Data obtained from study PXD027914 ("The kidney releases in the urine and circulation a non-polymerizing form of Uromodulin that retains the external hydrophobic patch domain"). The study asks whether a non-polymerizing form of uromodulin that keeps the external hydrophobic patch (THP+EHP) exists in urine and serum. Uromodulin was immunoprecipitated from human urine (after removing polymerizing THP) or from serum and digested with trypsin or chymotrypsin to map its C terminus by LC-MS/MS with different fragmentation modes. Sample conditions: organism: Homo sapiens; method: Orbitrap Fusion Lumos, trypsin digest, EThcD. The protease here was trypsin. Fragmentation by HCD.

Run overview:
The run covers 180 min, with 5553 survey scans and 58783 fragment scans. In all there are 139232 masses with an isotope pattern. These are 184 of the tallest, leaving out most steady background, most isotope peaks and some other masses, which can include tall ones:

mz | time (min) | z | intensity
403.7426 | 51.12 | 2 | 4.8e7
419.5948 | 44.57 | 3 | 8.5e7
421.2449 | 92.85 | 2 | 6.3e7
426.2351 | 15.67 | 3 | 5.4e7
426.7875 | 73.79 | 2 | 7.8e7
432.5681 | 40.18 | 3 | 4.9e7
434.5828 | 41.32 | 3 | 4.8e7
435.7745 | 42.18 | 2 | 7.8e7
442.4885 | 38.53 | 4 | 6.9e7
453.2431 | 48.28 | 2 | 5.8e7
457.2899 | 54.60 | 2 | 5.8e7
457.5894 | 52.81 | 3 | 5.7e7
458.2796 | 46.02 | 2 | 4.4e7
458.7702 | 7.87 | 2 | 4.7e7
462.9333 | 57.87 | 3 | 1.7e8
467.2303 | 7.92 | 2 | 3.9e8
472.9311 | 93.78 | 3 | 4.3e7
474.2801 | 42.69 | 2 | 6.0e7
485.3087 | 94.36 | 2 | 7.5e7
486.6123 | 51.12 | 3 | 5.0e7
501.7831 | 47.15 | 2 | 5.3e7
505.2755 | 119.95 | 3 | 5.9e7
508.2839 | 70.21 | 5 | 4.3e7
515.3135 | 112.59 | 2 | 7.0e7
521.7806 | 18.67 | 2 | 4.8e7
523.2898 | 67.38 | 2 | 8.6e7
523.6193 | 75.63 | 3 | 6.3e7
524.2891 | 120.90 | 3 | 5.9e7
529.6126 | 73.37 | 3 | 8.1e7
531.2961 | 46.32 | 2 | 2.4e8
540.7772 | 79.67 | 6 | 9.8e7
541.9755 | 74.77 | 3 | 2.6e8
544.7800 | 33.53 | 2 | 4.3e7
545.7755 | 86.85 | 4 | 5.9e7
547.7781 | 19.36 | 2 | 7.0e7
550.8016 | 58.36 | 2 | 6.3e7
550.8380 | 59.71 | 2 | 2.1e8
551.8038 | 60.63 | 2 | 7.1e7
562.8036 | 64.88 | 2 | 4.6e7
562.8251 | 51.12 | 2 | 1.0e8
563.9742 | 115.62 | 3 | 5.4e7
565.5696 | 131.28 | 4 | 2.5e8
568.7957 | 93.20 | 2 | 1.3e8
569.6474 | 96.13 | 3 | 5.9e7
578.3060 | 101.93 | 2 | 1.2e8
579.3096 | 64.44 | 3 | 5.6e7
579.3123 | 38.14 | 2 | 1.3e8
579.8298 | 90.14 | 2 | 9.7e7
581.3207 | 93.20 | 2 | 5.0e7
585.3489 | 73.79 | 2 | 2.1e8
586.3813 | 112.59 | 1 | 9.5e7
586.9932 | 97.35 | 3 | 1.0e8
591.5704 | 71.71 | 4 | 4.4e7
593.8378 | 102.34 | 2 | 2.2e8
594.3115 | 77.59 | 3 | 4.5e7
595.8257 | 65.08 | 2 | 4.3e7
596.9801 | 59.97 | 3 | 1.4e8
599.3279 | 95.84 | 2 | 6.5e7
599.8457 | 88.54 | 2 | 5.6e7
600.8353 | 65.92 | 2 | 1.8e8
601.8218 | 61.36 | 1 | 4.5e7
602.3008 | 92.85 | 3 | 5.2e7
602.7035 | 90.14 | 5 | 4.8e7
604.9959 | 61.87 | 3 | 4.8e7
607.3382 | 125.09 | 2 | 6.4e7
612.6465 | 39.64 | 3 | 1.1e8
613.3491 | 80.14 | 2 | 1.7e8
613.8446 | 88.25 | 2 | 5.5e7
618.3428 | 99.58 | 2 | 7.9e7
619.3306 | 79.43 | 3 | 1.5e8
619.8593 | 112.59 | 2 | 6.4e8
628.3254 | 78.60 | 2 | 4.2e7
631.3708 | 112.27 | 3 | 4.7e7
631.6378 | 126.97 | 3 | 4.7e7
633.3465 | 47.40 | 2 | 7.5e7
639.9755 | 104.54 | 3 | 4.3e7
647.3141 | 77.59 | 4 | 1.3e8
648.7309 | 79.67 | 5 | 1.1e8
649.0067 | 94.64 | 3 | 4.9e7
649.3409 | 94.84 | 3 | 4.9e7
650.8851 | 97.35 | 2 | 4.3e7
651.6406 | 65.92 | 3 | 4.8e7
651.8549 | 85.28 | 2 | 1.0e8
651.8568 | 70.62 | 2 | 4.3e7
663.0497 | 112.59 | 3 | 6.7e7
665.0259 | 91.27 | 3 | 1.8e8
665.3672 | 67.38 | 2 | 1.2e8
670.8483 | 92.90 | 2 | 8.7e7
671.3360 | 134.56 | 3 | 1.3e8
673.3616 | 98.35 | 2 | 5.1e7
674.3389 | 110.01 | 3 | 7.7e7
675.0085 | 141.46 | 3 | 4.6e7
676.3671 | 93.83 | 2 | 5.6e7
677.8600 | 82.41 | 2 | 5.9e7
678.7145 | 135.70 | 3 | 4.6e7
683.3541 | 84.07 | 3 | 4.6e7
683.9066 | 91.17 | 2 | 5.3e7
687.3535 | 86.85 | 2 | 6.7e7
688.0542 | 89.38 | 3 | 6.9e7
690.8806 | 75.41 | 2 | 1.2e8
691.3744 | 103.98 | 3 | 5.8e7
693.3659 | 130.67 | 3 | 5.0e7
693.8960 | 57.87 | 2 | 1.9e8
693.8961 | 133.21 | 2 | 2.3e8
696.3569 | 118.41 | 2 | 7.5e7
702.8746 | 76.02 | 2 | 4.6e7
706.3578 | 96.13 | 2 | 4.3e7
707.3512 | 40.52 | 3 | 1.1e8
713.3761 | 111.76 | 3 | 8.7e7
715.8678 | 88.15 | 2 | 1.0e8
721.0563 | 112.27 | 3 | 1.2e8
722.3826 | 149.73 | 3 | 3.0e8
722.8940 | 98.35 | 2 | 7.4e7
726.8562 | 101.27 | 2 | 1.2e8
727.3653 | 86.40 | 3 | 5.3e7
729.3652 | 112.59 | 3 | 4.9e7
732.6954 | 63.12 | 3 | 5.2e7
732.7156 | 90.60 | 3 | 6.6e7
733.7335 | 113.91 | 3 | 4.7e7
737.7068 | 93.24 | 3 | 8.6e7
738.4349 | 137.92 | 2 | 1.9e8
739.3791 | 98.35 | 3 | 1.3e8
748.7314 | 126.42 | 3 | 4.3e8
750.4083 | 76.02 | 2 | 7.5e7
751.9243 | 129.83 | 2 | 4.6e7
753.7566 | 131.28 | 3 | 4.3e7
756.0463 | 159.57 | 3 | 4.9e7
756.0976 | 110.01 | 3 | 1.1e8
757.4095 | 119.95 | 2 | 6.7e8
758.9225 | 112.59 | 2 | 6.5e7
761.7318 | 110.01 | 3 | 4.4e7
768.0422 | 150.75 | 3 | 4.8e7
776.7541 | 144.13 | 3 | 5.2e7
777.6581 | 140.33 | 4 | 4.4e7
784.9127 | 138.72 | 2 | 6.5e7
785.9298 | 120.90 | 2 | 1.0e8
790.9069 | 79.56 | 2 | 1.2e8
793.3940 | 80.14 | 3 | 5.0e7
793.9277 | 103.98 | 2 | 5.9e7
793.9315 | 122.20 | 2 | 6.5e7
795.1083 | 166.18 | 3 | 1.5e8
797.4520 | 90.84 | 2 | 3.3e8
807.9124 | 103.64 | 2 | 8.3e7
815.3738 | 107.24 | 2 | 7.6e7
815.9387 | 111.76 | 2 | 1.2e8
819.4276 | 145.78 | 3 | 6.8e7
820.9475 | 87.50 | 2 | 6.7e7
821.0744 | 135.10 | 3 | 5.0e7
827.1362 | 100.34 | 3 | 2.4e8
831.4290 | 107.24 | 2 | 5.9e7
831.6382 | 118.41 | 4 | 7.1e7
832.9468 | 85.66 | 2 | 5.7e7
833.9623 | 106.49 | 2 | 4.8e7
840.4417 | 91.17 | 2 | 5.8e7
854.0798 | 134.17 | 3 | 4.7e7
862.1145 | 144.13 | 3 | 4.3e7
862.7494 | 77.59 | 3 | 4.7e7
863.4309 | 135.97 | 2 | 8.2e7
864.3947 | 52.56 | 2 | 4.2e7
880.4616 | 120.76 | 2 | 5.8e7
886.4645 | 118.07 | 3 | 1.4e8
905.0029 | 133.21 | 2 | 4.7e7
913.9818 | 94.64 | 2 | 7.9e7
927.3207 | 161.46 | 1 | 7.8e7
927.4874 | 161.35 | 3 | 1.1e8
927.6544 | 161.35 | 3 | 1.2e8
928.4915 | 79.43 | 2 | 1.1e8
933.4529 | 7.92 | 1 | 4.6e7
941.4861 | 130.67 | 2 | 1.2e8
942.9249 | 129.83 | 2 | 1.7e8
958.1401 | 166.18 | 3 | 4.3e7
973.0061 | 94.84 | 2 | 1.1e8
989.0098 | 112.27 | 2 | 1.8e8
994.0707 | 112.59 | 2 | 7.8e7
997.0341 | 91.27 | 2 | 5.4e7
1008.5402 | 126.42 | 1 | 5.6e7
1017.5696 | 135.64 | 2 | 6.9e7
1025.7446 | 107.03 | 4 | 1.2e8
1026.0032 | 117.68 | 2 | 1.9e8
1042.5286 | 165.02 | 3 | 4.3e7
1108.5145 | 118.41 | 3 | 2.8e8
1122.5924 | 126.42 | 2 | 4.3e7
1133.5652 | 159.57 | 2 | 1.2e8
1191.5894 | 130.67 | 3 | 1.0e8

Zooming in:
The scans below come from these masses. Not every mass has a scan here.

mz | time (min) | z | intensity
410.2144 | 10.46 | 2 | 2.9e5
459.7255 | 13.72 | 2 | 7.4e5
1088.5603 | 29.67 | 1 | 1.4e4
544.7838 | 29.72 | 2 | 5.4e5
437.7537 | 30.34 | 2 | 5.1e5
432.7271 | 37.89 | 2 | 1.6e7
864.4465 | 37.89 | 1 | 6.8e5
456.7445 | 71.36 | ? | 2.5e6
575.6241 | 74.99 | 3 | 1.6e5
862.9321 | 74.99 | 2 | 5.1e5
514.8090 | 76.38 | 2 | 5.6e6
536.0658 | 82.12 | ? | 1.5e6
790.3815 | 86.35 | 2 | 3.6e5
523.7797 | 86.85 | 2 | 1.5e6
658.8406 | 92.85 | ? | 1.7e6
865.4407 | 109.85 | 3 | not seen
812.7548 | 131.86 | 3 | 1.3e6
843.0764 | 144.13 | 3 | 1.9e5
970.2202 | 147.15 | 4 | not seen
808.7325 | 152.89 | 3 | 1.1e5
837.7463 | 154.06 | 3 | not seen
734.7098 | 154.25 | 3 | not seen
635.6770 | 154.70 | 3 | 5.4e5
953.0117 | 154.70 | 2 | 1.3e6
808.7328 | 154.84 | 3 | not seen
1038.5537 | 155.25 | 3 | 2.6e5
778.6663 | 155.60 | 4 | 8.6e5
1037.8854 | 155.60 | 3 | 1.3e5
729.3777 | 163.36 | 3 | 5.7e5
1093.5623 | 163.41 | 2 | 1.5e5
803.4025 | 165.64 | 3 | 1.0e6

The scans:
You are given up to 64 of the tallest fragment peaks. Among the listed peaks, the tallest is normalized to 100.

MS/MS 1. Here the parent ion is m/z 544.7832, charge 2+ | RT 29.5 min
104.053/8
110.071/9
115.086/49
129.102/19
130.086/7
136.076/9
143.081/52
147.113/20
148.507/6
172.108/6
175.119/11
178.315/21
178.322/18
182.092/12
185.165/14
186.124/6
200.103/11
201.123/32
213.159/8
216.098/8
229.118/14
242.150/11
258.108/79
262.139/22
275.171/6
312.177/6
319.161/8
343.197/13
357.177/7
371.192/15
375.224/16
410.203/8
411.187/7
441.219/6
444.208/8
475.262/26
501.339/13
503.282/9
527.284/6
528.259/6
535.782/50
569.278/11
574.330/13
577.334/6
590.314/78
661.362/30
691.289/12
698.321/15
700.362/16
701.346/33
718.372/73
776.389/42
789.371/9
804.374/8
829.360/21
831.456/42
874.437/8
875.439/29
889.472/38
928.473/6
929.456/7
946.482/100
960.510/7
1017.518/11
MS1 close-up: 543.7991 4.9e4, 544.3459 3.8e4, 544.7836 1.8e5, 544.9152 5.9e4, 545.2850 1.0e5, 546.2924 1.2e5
What each peak is: 147.11 = y1; 262.14 = y2; 375.22 = y3; 503.28 = y4; 590.31 = y5; 718.37 = y6; 831.46 = y7; 946.48 = y8; 1017.52 = y9; 143.08 = b2; 258.11 = b3; 371.19 = b4; 129.10 = y1-H2O; 130.09 = y1-NH3; 700.36 = y6-H2O; 701.35 = y6-NH3; 928.47 = y8-H2O; 929.46 = y8-NH3; 115.09 = a2; 343.20 = a4; 535.78 = parent-H2O²⁺; 201.12 = int(DL-CO); 216.10 = int(QS); 229.12 = int(DL); 242.15 = int(LQ); 357.18 = int(DLQ); 444.21 = int(DLQS)
Candidates, best first:
1. AADLQSQLDK, probability 99%

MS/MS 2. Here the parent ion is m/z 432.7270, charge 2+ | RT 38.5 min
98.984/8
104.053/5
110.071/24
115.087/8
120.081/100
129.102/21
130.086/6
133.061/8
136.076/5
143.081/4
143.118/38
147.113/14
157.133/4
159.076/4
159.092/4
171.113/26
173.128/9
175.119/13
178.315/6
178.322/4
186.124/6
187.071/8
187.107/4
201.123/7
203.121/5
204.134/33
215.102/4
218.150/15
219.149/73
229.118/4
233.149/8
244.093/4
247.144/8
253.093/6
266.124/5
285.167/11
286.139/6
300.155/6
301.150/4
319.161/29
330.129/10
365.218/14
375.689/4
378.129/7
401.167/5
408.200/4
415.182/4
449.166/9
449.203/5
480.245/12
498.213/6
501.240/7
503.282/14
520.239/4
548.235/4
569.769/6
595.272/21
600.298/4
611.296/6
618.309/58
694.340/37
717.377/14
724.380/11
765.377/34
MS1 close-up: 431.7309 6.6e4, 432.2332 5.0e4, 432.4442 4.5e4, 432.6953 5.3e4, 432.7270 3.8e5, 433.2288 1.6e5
What each peak is: 147.11 = y1; 218.15 = y2; 365.22 = y3; 480.25 = y4; 595.27 = y5; 694.34 = y6; 765.38 = y7; 171.11 = b2; 129.10 = y1-H2O; 130.09 = y1-NH3; 201.12 = y2-NH3; 143.12 = a2; 286.14 = int(AVD); 330.13 = int(VDD); 378.13 = int(DDF); 401.17 = int(AVDD); 449.17 = int(DDFA); 120.08 = imm. F
Candidates, best first:
1. VAVDDFAK, probability 99%
Looks chimeric with: AAGAHYLLYC[Carbamidomethyl]R [z=3] - 143.08 = b2; 175.12 = y1; 408.20 = b5; 498.21 = y3; 611.30 = y4; 724.38 = y5

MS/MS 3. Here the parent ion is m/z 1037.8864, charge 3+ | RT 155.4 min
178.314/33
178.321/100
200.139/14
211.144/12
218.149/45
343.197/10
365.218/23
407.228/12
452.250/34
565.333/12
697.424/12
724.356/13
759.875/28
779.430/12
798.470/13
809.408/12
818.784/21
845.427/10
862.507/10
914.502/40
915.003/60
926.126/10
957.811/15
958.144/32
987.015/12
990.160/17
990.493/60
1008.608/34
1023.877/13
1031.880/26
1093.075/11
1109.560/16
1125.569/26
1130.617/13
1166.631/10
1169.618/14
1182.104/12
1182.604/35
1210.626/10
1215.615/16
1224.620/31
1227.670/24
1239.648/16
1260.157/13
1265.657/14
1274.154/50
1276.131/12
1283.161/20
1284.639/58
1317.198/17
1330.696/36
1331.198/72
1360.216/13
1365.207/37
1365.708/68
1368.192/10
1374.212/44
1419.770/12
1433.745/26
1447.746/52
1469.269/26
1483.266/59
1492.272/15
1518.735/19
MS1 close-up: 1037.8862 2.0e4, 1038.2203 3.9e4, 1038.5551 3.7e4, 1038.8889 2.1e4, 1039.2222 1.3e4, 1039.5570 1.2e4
What each peak is: 218.15 = y2; 365.22 = y3; 452.25 = y4; 565.33 = y5; 862.51 = y8; 914.50 = y16²⁺; 1093.08 = y19²⁺; 1227.67 = y21²⁺; 343.20 = b4; 1169.62 = b11; 1284.64 = b12; 724.36 = b13²⁺; 1518.74 = b14; 759.88 = b14²⁺; 809.41 = b15²⁺; 1125.57 = b20²⁺; 1224.62 = b22²⁺; 1274.15 = b23²⁺; 1330.70 = b24²⁺; 1374.21 = b25²⁺; 1447.75 = b26²⁺; 1483.27 = b27²⁺; 200.14 = y2-H2O; 1130.62 = y10-NH3; 1215.62 = b22-H2O²⁺; 1365.21 = b25-H2O²⁺; 1365.71 = b25-NH3²⁺; 1031.88 = parent-H2O³⁺; 915.00 = y16²⁺ M+1; 1331.20 = b24²⁺ M+1
Candidates, best first:
1. AGLTAEDLRIEDYAVAYLREPTVLSFAK, probability 99%

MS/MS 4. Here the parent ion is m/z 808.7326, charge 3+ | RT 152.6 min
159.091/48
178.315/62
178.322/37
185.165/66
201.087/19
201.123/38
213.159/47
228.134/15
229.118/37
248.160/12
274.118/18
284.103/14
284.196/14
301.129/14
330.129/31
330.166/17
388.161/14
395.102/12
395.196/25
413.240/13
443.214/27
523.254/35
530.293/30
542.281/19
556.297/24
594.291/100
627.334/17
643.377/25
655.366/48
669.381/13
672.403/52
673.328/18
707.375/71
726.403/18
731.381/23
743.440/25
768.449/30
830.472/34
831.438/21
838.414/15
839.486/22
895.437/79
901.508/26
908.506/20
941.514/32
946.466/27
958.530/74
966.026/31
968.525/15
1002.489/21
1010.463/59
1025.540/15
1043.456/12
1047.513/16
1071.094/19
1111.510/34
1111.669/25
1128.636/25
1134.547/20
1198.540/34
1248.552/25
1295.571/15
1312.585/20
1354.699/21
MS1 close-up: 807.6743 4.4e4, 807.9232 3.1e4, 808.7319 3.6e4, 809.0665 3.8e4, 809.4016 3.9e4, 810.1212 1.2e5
What each peak is: 248.16 = y2; 395.20 = y3; 523.25 = y4; 594.29 = y5; 707.38 = y6; 838.41 = y7; 895.44 = y8; 1010.46 = y9; 1111.51 = y10; 1198.54 = y11; 1312.59 = y12; 213.16 = b2; 284.20 = b3; 413.24 = b4; 542.28 = b5; 655.37 = b6; 768.45 = b7; 839.49 = b8; 530.29 = y5-CH4SO; 643.38 = y6-CH4SO; 831.44 = y8-CH4SO; 946.47 = y9-CH4SO; 1047.51 = y10-CH4SO; 1134.55 = y11-CH4SO; 1295.57 = y12-NH3; 908.51 = b9-H2O; 185.17 = a2; 201.09 = int(AE); 274.12 = int(SW); 301.13 = int(WN); 330.13 = int(AEE); 388.16 = int(SWN); 443.21 = int(LAEE); 159.09 = imm. W
Candidates, best first:
1. VLAEEILASWNSTDGMLAQM[Oxidation]TK, probability 99%

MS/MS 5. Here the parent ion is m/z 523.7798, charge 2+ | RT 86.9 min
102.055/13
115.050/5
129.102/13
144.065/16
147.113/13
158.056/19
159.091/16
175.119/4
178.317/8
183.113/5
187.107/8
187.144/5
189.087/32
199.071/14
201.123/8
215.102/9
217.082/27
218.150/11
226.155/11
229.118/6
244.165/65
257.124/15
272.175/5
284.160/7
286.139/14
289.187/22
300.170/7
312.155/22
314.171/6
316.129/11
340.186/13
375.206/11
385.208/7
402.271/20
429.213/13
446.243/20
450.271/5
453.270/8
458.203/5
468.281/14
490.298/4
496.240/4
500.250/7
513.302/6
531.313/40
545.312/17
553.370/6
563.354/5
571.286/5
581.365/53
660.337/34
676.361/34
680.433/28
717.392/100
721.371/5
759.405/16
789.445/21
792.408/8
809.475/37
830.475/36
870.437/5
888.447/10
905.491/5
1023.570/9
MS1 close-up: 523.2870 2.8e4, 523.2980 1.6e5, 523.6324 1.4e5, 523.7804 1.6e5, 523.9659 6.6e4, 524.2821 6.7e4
What each peak is: 147.11 = y1; 218.15 = y2; 289.19 = y3; 402.27 = y4; 531.31 = y5; 717.39 = y6; 830.48 = y7; 217.08 = b2; 129.10 = y1-H2O; 201.12 = y2-NH3; 513.30 = y5-H2O; 199.07 = b2-H2O; 312.16 = b3-H2O; 189.09 = a2; 314.17 = int(EIA); 385.21 = int(EIAA); 429.21 = int(LWE); 500.25 = int(WEIA); 102.06 = imm. E; 159.09 = imm. W
Candidates, best first:
1. DTLWEIAAK, probability 99%
Looks chimeric with: KPLEIVEVDVAMPK [z=3] - 226.16 = b2; 244.17 = y2; 375.21 = y3; 446.24 = y4; 468.28 = b4; 545.31 = y5; 581.37 = b5; 660.34 = y6; 680.43 = b6; 759.41 = y7; 809.48 = b7; 888.45 = y8; 1023.57 = b9

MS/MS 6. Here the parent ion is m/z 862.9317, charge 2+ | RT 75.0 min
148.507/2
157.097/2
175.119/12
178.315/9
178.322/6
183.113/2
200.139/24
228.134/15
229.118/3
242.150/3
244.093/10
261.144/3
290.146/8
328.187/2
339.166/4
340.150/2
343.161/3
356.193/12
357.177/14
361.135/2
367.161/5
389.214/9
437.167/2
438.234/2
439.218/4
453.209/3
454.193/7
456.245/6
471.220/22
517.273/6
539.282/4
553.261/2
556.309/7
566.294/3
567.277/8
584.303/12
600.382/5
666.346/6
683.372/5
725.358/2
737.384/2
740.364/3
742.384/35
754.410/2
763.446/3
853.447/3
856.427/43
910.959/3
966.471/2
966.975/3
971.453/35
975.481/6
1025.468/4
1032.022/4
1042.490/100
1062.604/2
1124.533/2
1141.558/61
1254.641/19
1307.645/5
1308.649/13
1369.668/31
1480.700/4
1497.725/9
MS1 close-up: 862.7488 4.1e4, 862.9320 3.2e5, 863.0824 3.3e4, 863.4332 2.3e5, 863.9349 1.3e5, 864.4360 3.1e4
What each peak is: 175.12 = y1; 290.15 = y2; 389.21 = y3; 517.27 = y4; 742.38 = y6; 856.43 = y7; 971.45 = y8; 1042.49 = y9; 1141.56 = y10; 1254.64 = y11; 1369.67 = y12; 1497.73 = y13; 228.13 = b2; 356.19 = b3; 471.22 = b4; 584.30 = b5; 683.37 = b6; 754.41 = b7; 725.36 = y6-NH3; 1025.47 = y9-NH3; 1124.53 = y10-NH3; 1480.70 = y13-NH3; 740.36 = y13-H2O²⁺; 339.17 = b3-NH3; 453.21 = b4-H2O; 454.19 = b4-NH3; 566.29 = b5-H2O; 567.28 = b5-NH3; 666.35 = b6-NH3; 737.38 = b7-NH3; 200.14 = a2; 556.31 = a5; 229.12 = int(DL); 242.15 = int(LQ); 244.09 = int(QD); 328.19 = int(DLV); 343.16 = int(QVD); 357.18 = int(LQD); 456.25 = int(QDLV)
Candidates, best first:
1. NLQDLVADNPQQVDR, probability 99%

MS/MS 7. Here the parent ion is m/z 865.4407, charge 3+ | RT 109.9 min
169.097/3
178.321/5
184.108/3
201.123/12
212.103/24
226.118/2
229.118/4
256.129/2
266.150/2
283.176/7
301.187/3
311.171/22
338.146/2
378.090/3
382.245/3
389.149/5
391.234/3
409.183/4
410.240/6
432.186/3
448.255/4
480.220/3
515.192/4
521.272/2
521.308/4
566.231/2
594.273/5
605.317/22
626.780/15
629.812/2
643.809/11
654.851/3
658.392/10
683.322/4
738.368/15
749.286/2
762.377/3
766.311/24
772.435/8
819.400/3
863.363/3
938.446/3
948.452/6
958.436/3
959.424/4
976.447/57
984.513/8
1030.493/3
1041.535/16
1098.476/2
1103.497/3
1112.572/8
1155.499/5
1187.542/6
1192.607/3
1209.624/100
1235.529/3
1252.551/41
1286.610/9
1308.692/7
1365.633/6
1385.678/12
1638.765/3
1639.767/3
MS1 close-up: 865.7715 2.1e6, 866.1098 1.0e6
What each peak is: 391.23 = y3; 448.26 = y4; 658.39 = y6; 772.44 = y7; 984.51 = y9; 1041.54 = y10; 521.27 = y10²⁺; 1112.57 = y11; 1209.62 = y12; 605.32 = y12²⁺; 1308.69 = y13; 654.85 = y13²⁺; 338.15 = b3; 409.18 = b4; 480.22 = b5; 766.31 = b8; 863.36 = b9; 432.19 = b9²⁺; 976.45 = b10; 1187.54 = b12; 1286.61 = b13; 643.81 = b13²⁺; 1385.68 = b14; 1192.61 = y12-NH3; 749.29 = b8-NH3; 958.44 = b10-H2O; 959.42 = b10-NH3; 948.45 = a10; 169.10 = int(PA); 184.11 = int(PN-CO); 212.10 = int(PN); 226.12 = int(PAG); 311.17 = int(PNV); 410.24 = int(PNVV); 521.31 = int(PLPNV)
Candidates, best first:
1. AEHAANGDPLPNVVPAGPDNPLGPFK, probability 99%

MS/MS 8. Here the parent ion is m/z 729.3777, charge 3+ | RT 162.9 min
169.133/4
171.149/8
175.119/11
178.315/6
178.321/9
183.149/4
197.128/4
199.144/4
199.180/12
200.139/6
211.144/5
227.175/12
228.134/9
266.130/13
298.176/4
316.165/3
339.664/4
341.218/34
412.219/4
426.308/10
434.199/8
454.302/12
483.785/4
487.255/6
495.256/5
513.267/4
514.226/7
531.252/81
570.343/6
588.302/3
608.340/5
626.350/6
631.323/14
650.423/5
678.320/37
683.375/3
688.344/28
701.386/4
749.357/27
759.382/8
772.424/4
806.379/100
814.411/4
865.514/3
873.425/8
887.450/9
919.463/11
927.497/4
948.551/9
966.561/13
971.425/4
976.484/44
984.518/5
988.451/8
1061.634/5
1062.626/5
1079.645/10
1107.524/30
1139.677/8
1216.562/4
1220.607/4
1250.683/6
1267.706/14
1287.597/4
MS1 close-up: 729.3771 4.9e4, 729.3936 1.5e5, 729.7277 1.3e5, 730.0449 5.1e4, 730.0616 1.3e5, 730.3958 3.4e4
What each peak is: 175.12 = y1; 631.32 = y5; 316.17 = y5²⁺; 688.34 = y6; 759.38 = y7; 873.43 = y8; 988.45 = y9; 1216.56 = y11; 1287.60 = y12; 199.14 = b2; 971.43 = y9-NH3; 171.15 = a2
Candidates, best first:
1. VVPLFETLADLDNAGPVMER, probability 90%
Looks chimeric with: LLNLPVTNTLMGLGAFPGSDR [z=3] - 227.18 = b2; 341.22 = b3; 434.20 = y4; 454.30 = b4; 531.25 = y5; 650.42 = b6; 678.32 = y6; 749.36 = y7; 806.38 = y8; 865.51 = b8; 919.46 = y9; 966.56 = b9; 976.48 = y10; 1079.65 = b10; 1107.52 = y11; 1220.61 = y12; 1267.71 = b12

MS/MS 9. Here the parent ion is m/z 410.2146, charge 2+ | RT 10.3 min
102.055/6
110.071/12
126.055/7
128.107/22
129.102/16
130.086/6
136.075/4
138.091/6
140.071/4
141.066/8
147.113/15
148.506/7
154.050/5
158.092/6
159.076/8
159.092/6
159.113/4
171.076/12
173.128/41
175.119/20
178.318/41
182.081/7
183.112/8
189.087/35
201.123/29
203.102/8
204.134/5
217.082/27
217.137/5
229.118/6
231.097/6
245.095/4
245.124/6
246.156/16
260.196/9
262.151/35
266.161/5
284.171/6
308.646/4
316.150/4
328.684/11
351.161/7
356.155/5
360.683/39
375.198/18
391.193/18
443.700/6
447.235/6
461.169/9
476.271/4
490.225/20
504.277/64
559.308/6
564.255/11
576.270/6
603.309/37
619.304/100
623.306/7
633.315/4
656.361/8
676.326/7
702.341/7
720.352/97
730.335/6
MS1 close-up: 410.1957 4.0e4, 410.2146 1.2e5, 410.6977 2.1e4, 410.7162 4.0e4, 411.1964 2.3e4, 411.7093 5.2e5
What each peak is: 175.12 = y1; 262.15 = y2; 391.19 = y3; 504.28 = y4; 619.30 = y5; 720.35 = y6; 360.68 = y6²⁺; 201.12 = b2; 316.15 = b3; 158.09 = y1-NH3; 245.12 = y2-NH3; 702.34 = y6-H2O; 183.11 = b2-H2O; 173.13 = a2; 189.09 = int(TD-CO); 217.08 = int(TD); 229.12 = int(DL); 102.06 = imm. E
Candidates, best first:
1. VTDLESR, probability 99%

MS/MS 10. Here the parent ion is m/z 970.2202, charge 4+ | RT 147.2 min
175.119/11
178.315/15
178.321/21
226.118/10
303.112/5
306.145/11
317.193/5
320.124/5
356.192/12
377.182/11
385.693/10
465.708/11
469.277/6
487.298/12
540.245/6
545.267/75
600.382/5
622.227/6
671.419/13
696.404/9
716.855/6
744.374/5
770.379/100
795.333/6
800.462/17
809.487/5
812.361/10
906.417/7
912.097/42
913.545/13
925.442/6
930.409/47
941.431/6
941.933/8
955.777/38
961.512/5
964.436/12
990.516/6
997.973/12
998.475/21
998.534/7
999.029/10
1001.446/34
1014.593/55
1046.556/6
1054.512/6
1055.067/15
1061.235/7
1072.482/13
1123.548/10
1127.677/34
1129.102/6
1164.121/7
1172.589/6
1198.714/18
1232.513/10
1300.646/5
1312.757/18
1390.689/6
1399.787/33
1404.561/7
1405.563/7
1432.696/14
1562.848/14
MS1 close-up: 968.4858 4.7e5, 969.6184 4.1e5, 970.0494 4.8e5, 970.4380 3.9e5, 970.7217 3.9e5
What each peak is: 175.12 = y1; 545.27 = y5; 770.38 = y7; 385.69 = y7²⁺; 930.41 = y8; 465.71 = y8²⁺; 1001.45 = y9; 1072.48 = y10; 1232.51 = y11; 1404.56 = y13; 356.19 = b3; 469.28 = b4; 696.40 = b6; 809.49 = b7; 998.53 = b17²⁺; 1055.07 = b18²⁺; 1164.12 = b20²⁺; 377.18 = y7-NH3²⁺; 1046.56 = b18-NH3²⁺; 226.12 = int(PQ); 303.11 = int(C[Carbamidomethyl]AA); 320.12 = int(FGD); 999.03 = b17²⁺ M+1; 1405.56 = y13 M+1
Candidates, best first:
1. INQLQVLQTLQTTRDENIFAFGDC[Carbamidomethyl]AAC[Carbamidomethyl]PQPGTDR, probability 90%

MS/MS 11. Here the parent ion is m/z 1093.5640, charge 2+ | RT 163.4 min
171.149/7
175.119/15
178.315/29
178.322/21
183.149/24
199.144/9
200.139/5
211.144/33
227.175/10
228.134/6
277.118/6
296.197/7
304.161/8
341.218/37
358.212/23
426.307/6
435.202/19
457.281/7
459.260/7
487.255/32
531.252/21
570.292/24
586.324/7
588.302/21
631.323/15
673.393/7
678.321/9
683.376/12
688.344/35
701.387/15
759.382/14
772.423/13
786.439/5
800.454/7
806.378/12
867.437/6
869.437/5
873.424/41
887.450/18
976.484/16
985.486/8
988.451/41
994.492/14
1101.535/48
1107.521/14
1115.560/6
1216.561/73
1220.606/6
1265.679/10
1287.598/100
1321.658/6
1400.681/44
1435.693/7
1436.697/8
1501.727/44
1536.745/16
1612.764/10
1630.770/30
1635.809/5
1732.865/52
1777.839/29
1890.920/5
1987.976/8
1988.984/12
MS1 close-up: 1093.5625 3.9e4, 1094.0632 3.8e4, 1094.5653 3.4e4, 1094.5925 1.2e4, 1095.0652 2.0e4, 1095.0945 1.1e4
The same neutral mass as scan 8, at another charge and at about the same time. Recurring here: that scan's y1, y5, y6, y7, y8, y9, y11 and y12.
What each peak is: 175.12 = y1; 304.16 = y2; 435.20 = y3; 631.32 = y5; 688.34 = y6; 759.38 = y7; 873.42 = y8; 988.45 = y9; 1101.54 = y10; 1216.56 = y11; 1287.60 = y12; 1400.68 = y13; 1501.73 = y14; 1630.77 = y15; 1777.84 = y16; 1890.92 = y17; 1987.98 = y18; 994.49 = y18²⁺; 199.14 = b2; 296.20 = b3; 786.44 = b7; 1612.76 = y15-H2O; 985.49 = y18-H2O²⁺; 171.15 = a2; 183.15 = int(PL-CO); 211.14 = int(PL); 277.12 = int(FE); 358.21 = int(PLF); 457.28 = int(VPLF); 487.26 = int(PLFE); 588.30 = int(PLFET); 701.39 = int(PLFETL); 1988.98 = y18 M+1
Candidates, best first:
1. VVPLFETLADLDNAGPVMER, probability 99%
Looks chimeric with: LLNLPVTNTLMGLGAFPGSDR [z=2] - 227.18 = b2; 341.22 = b3; 531.25 = y5; 678.32 = y6; 806.38 = y8; 976.48 = y10; 1107.52 = y11; 1220.61 = y12; 1321.66 = y13; 1435.69 = y14; 1536.75 = y15; 1635.81 = y16; 1732.87 = y17

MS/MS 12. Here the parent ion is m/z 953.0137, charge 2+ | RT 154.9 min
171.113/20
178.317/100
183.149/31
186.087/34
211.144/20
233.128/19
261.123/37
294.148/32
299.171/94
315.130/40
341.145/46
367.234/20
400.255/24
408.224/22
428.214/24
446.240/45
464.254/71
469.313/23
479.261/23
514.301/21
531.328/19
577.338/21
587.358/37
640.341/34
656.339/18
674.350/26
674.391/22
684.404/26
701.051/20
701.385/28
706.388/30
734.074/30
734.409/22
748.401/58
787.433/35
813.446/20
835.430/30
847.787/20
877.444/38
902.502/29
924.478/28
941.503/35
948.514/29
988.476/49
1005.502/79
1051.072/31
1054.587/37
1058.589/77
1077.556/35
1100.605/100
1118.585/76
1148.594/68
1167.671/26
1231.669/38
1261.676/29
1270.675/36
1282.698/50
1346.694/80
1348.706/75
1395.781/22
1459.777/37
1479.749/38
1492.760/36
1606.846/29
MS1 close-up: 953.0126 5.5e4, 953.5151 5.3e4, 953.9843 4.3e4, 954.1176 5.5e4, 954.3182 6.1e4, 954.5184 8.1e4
What each peak is: 294.15 = y2; 464.25 = y4; 577.34 = y5; 748.40 = y7; 877.44 = y8; 1005.50 = y9; 1118.59 = y10; 1231.67 = y11; 1346.69 = y12; 1459.78 = y13; 1606.85 = y14; 171.11 = b2; 299.17 = b3; 446.24 = b4; 674.35 = b6; 787.43 = b7; 400.26 = y4-CH4SO; 684.40 = y7-CH4SO; 813.45 = y8-CH4SO; 941.50 = y9-CH4SO; 988.48 = y9-NH3; 1054.59 = y10-CH4SO; 1167.67 = y11-CH4SO; 1282.70 = y12-CH4SO; 1395.78 = y13-CH4SO; 656.34 = b6-H2O
Candidates, best first:
1. GLQFLDLIQEGNIGLM[Oxidation]K, probability 99%
Looks chimeric with: NAELMSLAEIEGGIAGFGK [z=2] - 186.09 = b2; 315.13 = b3; 408.22 = y4; 428.21 = b4; 479.26 = y5; 706.39 = y8; 835.43 = y9; 948.51 = y10; 1077.56 = y11; 1148.59 = y12; 1261.68 = y13; 1348.71 = y14; 1479.75 = y15

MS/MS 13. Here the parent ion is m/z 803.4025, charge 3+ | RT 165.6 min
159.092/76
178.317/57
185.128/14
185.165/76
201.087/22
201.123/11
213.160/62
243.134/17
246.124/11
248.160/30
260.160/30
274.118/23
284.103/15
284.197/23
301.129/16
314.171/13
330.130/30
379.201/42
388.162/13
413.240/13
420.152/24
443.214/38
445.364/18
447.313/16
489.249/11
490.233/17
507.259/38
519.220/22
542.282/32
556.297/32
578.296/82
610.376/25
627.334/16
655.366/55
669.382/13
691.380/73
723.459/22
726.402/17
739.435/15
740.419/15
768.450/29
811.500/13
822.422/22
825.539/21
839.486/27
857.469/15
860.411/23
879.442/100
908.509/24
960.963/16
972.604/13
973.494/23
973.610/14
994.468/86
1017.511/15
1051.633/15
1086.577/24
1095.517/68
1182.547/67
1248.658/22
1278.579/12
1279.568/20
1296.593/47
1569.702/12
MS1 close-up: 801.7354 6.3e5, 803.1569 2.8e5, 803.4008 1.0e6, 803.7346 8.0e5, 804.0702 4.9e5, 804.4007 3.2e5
Compared with scan 4, this peptide measures about 15.99 Da lighter. Recurring here: that scan's b2, b3, b4, b5, b6, b7, b8 and y2. Moved by the same mass: scan 4's y3 to 379.20, y4 to 507.26, y5 to 578.30, y6 to 691.38, y7 to 822.42.
What each peak is: 248.16 = y2; 379.20 = y3; 507.26 = y4; 578.30 = y5; 691.38 = y6; 822.42 = y7; 879.44 = y8; 994.47 = y9; 1095.52 = y10; 1182.55 = y11; 1296.59 = y12; 1569.70 = y14; 213.16 = b2; 284.20 = b3; 413.24 = b4; 542.28 = b5; 655.37 = b6; 768.45 = b7; 839.49 = b8; 489.25 = y4-H2O; 490.23 = y4-NH3; 1278.58 = y12-H2O; 1279.57 = y12-NH3; 908.51 = b9-H2O; 185.17 = a2; 185.13 = int(LA); 201.09 = int(AE); 243.13 = int(EI); 246.12 = int(SW-CO); 274.12 = int(SW); 301.13 = int(WN); 314.17 = int(LAE); 330.13 = int(AEE); 388.16 = int(SWN); 443.21 = int(LAEE); 159.09 = imm. W
Candidates, best first:
1. VLAEEILASWNSTDGMLAQMTK, probability 99%

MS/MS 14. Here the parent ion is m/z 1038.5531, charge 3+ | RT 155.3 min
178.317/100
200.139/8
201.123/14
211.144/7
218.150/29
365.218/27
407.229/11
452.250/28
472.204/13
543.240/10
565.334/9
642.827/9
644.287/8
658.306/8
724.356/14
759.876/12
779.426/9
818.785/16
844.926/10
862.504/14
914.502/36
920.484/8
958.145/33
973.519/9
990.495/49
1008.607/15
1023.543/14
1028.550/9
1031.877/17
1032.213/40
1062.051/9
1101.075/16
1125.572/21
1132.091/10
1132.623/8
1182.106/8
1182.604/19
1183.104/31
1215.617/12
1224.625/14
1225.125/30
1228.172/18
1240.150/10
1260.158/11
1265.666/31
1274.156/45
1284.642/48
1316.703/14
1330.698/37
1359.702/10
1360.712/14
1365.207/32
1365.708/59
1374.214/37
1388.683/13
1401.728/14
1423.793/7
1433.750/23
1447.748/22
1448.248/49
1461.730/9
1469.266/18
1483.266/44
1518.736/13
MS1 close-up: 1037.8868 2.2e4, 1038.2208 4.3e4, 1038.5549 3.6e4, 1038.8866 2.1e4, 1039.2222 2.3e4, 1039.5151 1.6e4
What each peak is: 218.15 = y2; 365.22 = y3; 452.25 = y4; 565.33 = y5; 862.50 = y8; 1423.79 = y12; 914.50 = y16²⁺; 658.31 = b7; 1284.64 = b12; 642.83 = b12²⁺; 724.36 = b13²⁺; 1518.74 = b14; 759.88 = b14²⁺; 844.93 = b16²⁺; 1125.57 = b20²⁺; 1224.63 = b22²⁺; 1274.16 = b23²⁺; 1330.70 = b24²⁺; 1374.21 = b25²⁺; 1447.75 = b26²⁺; 1483.27 = b27²⁺; 200.14 = y2-H2O; 201.12 = y2-NH3; 1023.54 = b10-NH3; 1215.62 = b22-H2O²⁺; 1365.21 = b25-H2O²⁺; 1365.71 = b25-NH3²⁺; 1031.88 = parent-H2O³⁺; 1032.21 = parent-NH3³⁺; 1225.13 = b22²⁺ M+1; 1448.25 = b26²⁺ M+1
Candidates, best first:
1. AGLTAEDLRIEDYAVAYLREPTVLSFAK at M+2, probability 90%

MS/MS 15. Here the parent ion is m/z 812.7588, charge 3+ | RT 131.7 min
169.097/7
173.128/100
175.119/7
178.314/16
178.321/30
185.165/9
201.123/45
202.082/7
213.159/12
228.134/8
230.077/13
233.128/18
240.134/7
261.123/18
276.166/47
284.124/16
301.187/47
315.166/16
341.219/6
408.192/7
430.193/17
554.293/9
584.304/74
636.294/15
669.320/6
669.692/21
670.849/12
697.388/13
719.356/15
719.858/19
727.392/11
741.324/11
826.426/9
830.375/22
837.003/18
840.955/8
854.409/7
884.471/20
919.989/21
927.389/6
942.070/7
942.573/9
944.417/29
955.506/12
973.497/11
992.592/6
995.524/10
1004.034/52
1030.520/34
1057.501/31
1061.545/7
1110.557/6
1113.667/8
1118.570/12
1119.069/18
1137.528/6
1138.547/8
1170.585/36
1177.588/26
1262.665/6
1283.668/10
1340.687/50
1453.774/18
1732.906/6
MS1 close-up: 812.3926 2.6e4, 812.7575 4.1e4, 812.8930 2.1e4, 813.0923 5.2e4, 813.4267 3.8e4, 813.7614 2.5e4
What each peak is: 175.12 = y1; 276.17 = y2; 636.29 = y6; 830.38 = y8; 944.42 = y9; 1057.50 = y10; 1170.59 = y11; 1283.67 = y12; 1340.69 = y13; 670.85 = y13²⁺; 1453.77 = y14; 727.39 = y14²⁺; 840.96 = y16²⁺; 884.47 = y17²⁺; 919.99 = y18²⁺; 955.51 = y19²⁺; 1004.03 = y20²⁺; 1061.55 = y21²⁺; 1118.57 = y22²⁺; 201.12 = b2; 315.17 = b3; 430.19 = b4; 669.32 = b7; 927.39 = y9-NH3; 995.52 = y20-NH3²⁺; 173.13 = a2; 169.10 = int(PA); 202.08 = int(SN); 228.13 = int(NL); 230.08 = int(ND); 240.13 = int(PAA); 284.12 = int(DPA); 341.22 = int(NLL); 554.29 = int(PAASNL); 1119.07 = y22²⁺ M+1
Candidates, best first:
1. TVNDPAASNLLGILLNGHGSTDTR, probability 99%

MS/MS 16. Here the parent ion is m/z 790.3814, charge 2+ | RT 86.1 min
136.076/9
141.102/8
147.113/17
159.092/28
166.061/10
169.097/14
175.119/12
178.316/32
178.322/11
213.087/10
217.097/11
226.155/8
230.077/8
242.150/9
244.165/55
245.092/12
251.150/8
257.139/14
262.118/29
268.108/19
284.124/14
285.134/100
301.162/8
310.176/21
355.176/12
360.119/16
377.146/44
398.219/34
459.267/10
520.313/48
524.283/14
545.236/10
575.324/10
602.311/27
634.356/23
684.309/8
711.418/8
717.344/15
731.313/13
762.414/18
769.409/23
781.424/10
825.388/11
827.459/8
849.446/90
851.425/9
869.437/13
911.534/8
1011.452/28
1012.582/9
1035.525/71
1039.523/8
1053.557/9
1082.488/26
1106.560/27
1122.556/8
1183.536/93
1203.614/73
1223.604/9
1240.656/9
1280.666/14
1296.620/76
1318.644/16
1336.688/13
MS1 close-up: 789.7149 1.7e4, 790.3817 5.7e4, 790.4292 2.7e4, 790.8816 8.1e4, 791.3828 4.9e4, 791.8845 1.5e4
What each peak is: 147.11 = y1; 310.18 = y2; 520.31 = y4; 634.36 = y5; 762.41 = y6; 849.45 = y7; 1035.53 = y8; 1106.56 = y9; 1203.61 = y10; 602.31 = y10²⁺; 1318.64 = y11; 262.12 = b2; 377.15 = b3; 545.24 = b5; 731.31 = b6; 245.09 = b2-NH3; 360.12 = b3-NH3; 141.10 = int(PA-CO); 169.10 = int(PA); 213.09 = int(DP); 230.08 = int(ND); 284.12 = int(DPA); 355.18 = int(PAW); 684.31 = int(PAWSQN); 136.08 = imm. Y; 159.09 = imm. W
Candidates, best first:
1. FNDPAWSQNPLYK, probability 99%

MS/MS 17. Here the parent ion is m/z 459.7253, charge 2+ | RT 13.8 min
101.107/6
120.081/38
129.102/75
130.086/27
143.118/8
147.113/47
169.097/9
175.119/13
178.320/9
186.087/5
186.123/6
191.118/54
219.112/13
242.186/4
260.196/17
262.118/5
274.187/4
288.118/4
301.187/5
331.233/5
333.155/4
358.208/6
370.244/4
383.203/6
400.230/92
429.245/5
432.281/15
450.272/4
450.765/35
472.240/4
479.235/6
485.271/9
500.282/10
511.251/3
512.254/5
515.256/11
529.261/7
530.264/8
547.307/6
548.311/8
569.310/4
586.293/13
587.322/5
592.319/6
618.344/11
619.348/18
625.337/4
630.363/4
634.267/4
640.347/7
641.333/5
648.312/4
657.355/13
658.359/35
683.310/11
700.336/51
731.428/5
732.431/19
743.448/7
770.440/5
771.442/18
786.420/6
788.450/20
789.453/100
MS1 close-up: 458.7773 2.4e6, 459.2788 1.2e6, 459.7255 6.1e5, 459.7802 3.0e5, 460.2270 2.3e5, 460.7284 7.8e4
What each peak is: 175.12 = y1; 400.23 = y3; 515.26 = y4; 586.29 = y5; 700.34 = y6; 219.11 = b2; 333.16 = b3; 383.20 = y3-NH3; 683.31 = y6-NH3; 191.12 = a2; 120.08 = imm. F
Candidates, best first:
1. AFNADPQR, probability 99%

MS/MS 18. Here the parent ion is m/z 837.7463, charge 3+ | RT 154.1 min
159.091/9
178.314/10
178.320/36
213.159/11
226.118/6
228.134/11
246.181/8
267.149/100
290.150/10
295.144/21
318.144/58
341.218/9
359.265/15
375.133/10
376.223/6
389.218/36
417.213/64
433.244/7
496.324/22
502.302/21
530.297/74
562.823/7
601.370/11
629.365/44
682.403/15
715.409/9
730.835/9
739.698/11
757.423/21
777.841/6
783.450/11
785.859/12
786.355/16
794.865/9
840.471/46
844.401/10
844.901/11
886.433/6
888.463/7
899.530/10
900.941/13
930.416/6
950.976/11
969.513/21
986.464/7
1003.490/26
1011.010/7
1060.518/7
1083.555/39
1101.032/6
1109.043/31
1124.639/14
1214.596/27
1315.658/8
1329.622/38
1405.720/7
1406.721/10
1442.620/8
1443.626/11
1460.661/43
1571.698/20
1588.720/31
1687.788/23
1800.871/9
What each peak is: 246.18 = y2; 359.27 = y3; 496.32 = y4; 682.40 = y5; 783.45 = y6; 840.47 = y7; 969.51 = y8; 1083.56 = y9; 1214.60 = y10; 1329.62 = y11; 1460.66 = y12; 730.84 = y12²⁺; 1588.72 = y13; 794.87 = y13²⁺; 1687.79 = y14; 844.40 = y14²⁺; 1800.87 = y15; 900.94 = y15²⁺; 1060.52 = y18²⁺; 1109.04 = y19²⁺; 739.70 = y19³⁺; 295.14 = b2; 1443.63 = y12-NH3; 1571.70 = y13-NH3; 785.86 = y13-H2O²⁺; 786.36 = y13-NH3²⁺; 267.15 = a2; 213.16 = int(VL); 228.13 = int(VQ); 318.14 = int(PGY); 341.22 = int(LVQ); 375.13 = int(QMD); 376.22 = int(YVL); 417.21 = int(PGYV); 433.24 = int(GYVL); 530.30 = int(PGYVL); 629.37 = int(PGYVLV); 159.09 = imm. W; 844.90 = y14²⁺ M+1
Candidates, best first:
1. FFPGYVLVQMDMNEGTWHLVK, probability 99%

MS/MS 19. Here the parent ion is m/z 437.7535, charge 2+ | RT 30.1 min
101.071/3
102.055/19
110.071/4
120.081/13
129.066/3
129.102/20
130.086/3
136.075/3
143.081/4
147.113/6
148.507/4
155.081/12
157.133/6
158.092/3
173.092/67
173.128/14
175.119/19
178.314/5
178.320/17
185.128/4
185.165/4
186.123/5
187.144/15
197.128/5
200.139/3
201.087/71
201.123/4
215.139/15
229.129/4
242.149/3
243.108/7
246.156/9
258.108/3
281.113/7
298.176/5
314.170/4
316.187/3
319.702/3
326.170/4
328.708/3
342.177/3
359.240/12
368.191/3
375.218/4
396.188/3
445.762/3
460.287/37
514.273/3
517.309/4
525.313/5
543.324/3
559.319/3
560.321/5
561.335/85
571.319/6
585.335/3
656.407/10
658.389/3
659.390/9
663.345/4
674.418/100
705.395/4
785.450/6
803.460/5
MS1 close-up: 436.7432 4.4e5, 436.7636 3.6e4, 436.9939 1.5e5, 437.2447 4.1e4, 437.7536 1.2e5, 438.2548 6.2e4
What each peak is: 175.12 = y1; 246.16 = y2; 359.24 = y3; 460.29 = y4; 561.34 = y5; 674.42 = y6; 803.46 = y7; 201.09 = b2; 314.17 = b3; 158.09 = y1-NH3; 229.13 = y2-NH3; 543.32 = y5-H2O; 656.41 = y6-H2O; 328.71 = y6-H2O²⁺; 785.45 = y7-H2O; 173.09 = a2; 157.13 = int(LA-CO); 185.13 = int(LA); 187.14 = int(LT-CO); 197.13 = int(LT-H2O); 215.14 = int(LT); 298.18 = int(LTT-H2O); 316.19 = int(LTT); 102.06 = imm. E
Candidates, best first:
1. AELTTLAR, probability 99%

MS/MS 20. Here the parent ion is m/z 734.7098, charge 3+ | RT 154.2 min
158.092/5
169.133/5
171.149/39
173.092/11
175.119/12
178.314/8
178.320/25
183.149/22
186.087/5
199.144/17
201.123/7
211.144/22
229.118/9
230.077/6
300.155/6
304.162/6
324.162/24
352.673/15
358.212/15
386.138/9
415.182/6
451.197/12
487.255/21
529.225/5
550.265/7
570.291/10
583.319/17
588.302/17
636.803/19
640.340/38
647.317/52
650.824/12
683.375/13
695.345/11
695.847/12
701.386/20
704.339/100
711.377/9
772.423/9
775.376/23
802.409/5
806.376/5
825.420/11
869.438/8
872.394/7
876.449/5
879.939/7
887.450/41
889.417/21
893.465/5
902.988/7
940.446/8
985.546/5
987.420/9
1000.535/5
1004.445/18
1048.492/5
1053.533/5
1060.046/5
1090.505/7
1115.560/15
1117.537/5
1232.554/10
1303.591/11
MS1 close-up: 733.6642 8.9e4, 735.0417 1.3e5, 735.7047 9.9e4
Relative to scan 11, the neutral mass is about 15.99 Da heavier. Shared peaks include scan 11's b2, y1 and y2. Moved by the same mass: that scan's y3 to 451.20, y5 to 647.32, y6 to 704.34, y7 to 775.38, y8 to 889.42.
What each peak is: 175.12 = y1; 304.16 = y2; 451.20 = y3; 550.27 = y4; 647.32 = y5; 324.16 = y5²⁺; 704.34 = y6; 352.67 = y6²⁺; 775.38 = y7; 889.42 = y8; 1004.45 = y9; 1117.54 = y10; 1232.55 = y11; 1303.59 = y12; 199.14 = b2; 158.09 = y1-NH3; 583.32 = y5-CH4SO; 640.34 = y6-CH4SO; 711.38 = y7-CH4SO; 825.42 = y8-CH4SO; 872.39 = y8-NH3; 940.45 = y9-CH4SO; 987.42 = y9-NH3; 1053.53 = y10-CH4SO; 171.15 = a2; 183.15 = int(PL-CO); 186.09 = int(NA); 201.12 = int(DL-CO); 211.14 = int(PL); 229.12 = int(DL); 230.08 = int(DN); 300.16 = int(LAD); 358.21 = int(PLF); 415.18 = int(ADLD); 487.26 = int(PLFE); 588.30 = int(PLFET); 701.39 = int(PLFETL)
Candidates, best first:
1. VVPLFETLADLDNAGPVM[Oxidation]ER, probability 99%

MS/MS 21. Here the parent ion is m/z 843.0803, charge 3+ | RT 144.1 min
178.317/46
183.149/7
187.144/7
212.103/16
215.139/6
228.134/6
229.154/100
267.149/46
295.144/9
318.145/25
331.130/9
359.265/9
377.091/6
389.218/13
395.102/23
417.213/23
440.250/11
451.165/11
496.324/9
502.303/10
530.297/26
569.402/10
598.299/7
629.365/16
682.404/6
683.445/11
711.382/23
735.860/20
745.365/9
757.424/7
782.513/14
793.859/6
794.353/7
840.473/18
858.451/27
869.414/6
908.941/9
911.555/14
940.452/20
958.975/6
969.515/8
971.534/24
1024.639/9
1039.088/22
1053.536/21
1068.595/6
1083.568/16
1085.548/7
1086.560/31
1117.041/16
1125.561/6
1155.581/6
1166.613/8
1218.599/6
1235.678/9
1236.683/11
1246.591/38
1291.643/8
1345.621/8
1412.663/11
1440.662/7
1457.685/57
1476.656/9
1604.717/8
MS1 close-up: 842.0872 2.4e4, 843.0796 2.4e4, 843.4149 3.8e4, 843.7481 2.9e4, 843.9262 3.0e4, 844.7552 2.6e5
Against scan 18, this peptide measures about 16.00 Da heavier. Recurring here: that scan's b2, y3, y4, y5, y7, y8 and y9. Moved by the same mass, divided by the ion's charge: that scan's y11 to 1345.62, y12 to 1476.66, y13 to 1604.72, y15²⁺ to 908.94, y19²⁺ to 1117.04.
What each peak is: 359.27 = y3; 496.32 = y4; 682.40 = y5; 840.47 = y7; 969.52 = y8; 1083.57 = y9; 1345.62 = y11; 1476.66 = y12; 1604.72 = y13; 908.94 = y15²⁺; 1117.04 = y19²⁺; 295.14 = b2; 229.15 = y2-NH3; 1412.66 = y12-CH4SO; 793.86 = y13-H2O²⁺; 794.35 = y13-NH3²⁺; 267.15 = a2; 318.15 = int(PGY); 417.21 = int(PGYV); 530.30 = int(PGYVL); 629.37 = int(PGYVLV)
Candidates, best first:
1. FFPGYVLVQMDM[Oxidation]NEGTWHLVK, probability 95%
Looks chimeric with: FALEHLFIDC[Carbamidomethyl]PNPI [z=2] - 440.25 = y4; 598.30 = b5; 711.38 = b6; 858.45 = b7; 971.53 = b8; 1086.56 = b9; 1246.59 = b10; 1457.69 = b12

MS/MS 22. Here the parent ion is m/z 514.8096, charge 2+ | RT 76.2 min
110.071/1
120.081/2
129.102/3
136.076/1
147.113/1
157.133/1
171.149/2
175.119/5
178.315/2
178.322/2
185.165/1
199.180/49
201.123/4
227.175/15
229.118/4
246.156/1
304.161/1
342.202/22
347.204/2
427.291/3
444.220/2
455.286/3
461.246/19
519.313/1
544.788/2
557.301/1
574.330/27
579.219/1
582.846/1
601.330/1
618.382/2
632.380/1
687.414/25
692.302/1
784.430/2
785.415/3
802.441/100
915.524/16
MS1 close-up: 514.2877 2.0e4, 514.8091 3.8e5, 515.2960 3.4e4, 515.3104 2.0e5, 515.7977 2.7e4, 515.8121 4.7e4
What each peak is: 175.12 = y1; 246.16 = y2; 347.20 = y3; 461.25 = y4; 574.33 = y5; 687.41 = y6; 802.44 = y7; 915.52 = y8; 227.18 = b2; 342.20 = b3; 455.29 = b4; 444.22 = y4-NH3; 557.30 = y5-NH3; 784.43 = y7-H2O; 785.42 = y7-NH3; 199.18 = a2; 427.29 = a4; 201.12 = int(LD-CO); 229.12 = int(LD)
Candidates, best first:
1. LLDLINTAR, probability 99%

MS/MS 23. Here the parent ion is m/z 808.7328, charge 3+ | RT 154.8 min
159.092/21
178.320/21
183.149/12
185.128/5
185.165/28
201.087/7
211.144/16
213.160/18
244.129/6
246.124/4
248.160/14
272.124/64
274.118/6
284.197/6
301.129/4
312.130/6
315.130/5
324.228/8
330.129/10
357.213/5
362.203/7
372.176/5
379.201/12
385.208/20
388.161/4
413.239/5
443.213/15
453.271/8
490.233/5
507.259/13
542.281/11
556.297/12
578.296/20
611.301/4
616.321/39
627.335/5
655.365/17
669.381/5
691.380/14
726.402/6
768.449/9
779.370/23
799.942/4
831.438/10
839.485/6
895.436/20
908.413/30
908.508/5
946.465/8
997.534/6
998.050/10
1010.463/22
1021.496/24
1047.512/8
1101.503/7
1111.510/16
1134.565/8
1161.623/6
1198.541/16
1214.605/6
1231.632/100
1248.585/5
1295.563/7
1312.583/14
Same precursor as scan 4, but 2 min later. A modification may sit on another residue here, which would move the fragments between the two sites. Shared peaks include scan 4's b7, b8, y2, y8, y9, y10, y11 and y12.
What each peak is: 248.16 = y2; 379.20 = y3; 507.26 = y4; 578.30 = y5; 691.38 = y6; 895.44 = y8; 1010.46 = y9; 1111.51 = y10; 1198.54 = y11; 1312.58 = y12; 213.16 = b2; 284.20 = b3; 413.24 = b4; 542.28 = b5; 655.37 = b6; 768.45 = b7; 839.49 = b8; 490.23 = y4-NH3; 831.44 = y8-CH4SO; 946.47 = y9-CH4SO; 1047.51 = y10-CH4SO; 1248.59 = y12-CH4SO; 1295.56 = y12-NH3; 908.51 = b9-H2O; 185.17 = a2; 330.13 = int(AEE); 372.18 = int(EEI); 388.16 = int(SWN); 443.21 = int(LAEE); 159.09 = imm. W
Candidates, best first:
1. VLAEEILASWNSTDGM[Oxidation]LAQMTK, probability 99%

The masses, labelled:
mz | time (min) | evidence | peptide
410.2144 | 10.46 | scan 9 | VTDLESR
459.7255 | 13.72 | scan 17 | AFNADPQR
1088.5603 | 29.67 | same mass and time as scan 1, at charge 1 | AADLQSQLDK
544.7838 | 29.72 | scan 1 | AADLQSQLDK
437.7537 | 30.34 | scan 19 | AELTTLAR
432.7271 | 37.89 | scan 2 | VAVDDFAK
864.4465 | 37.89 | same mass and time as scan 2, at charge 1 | VAVDDFAK
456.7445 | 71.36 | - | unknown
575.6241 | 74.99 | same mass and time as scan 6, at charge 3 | NLQDLVADNPQQVDR
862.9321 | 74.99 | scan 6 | NLQDLVADNPQQVDR
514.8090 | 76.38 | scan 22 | LLDLINTAR
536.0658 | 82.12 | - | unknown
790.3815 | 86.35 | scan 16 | FNDPAWSQNPLYK
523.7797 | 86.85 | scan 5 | DTLWEIAAK
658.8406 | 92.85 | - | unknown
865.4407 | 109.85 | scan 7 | AEHAANGDPLPNVVPAGPDNPLGPFK
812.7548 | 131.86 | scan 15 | TVNDPAASNLLGILLNGHGSTDTR
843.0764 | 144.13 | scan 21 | FFPGYVLVQMDM[Oxidation]NEGTWHLVK
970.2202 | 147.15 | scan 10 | INQLQVLQTLQTTRDENIFAFGDC[Carbamidomethyl]AAC[Carbamidomethyl]PQPGTDR
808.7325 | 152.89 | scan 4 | VLAEEILASWNSTDGMLAQM[Oxidation]TK
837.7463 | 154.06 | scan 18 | FFPGYVLVQMDMNEGTWHLVK
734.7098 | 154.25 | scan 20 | VVPLFETLADLDNAGPVM[Oxidation]ER
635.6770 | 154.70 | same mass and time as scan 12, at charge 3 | GLQFLDLIQEGNIGLM[Oxidation]K
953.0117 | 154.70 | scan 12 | GLQFLDLIQEGNIGLM[Oxidation]K
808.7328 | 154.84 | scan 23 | VLAEEILASWNSTDGM[Oxidation]LAQMTK
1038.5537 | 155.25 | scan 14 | AGLTAEDLRIEDYAVAYLREPTVLSFAK at M+2
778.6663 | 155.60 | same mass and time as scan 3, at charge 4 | AGLTAEDLRIEDYAVAYLREPTVLSFAK
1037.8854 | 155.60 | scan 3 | AGLTAEDLRIEDYAVAYLREPTVLSFAK
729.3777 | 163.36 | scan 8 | VVPLFETLADLDNAGPVMER
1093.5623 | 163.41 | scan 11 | VVPLFETLADLDNAGPVMER
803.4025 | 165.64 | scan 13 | VLAEEILASWNSTDGMLAQMTK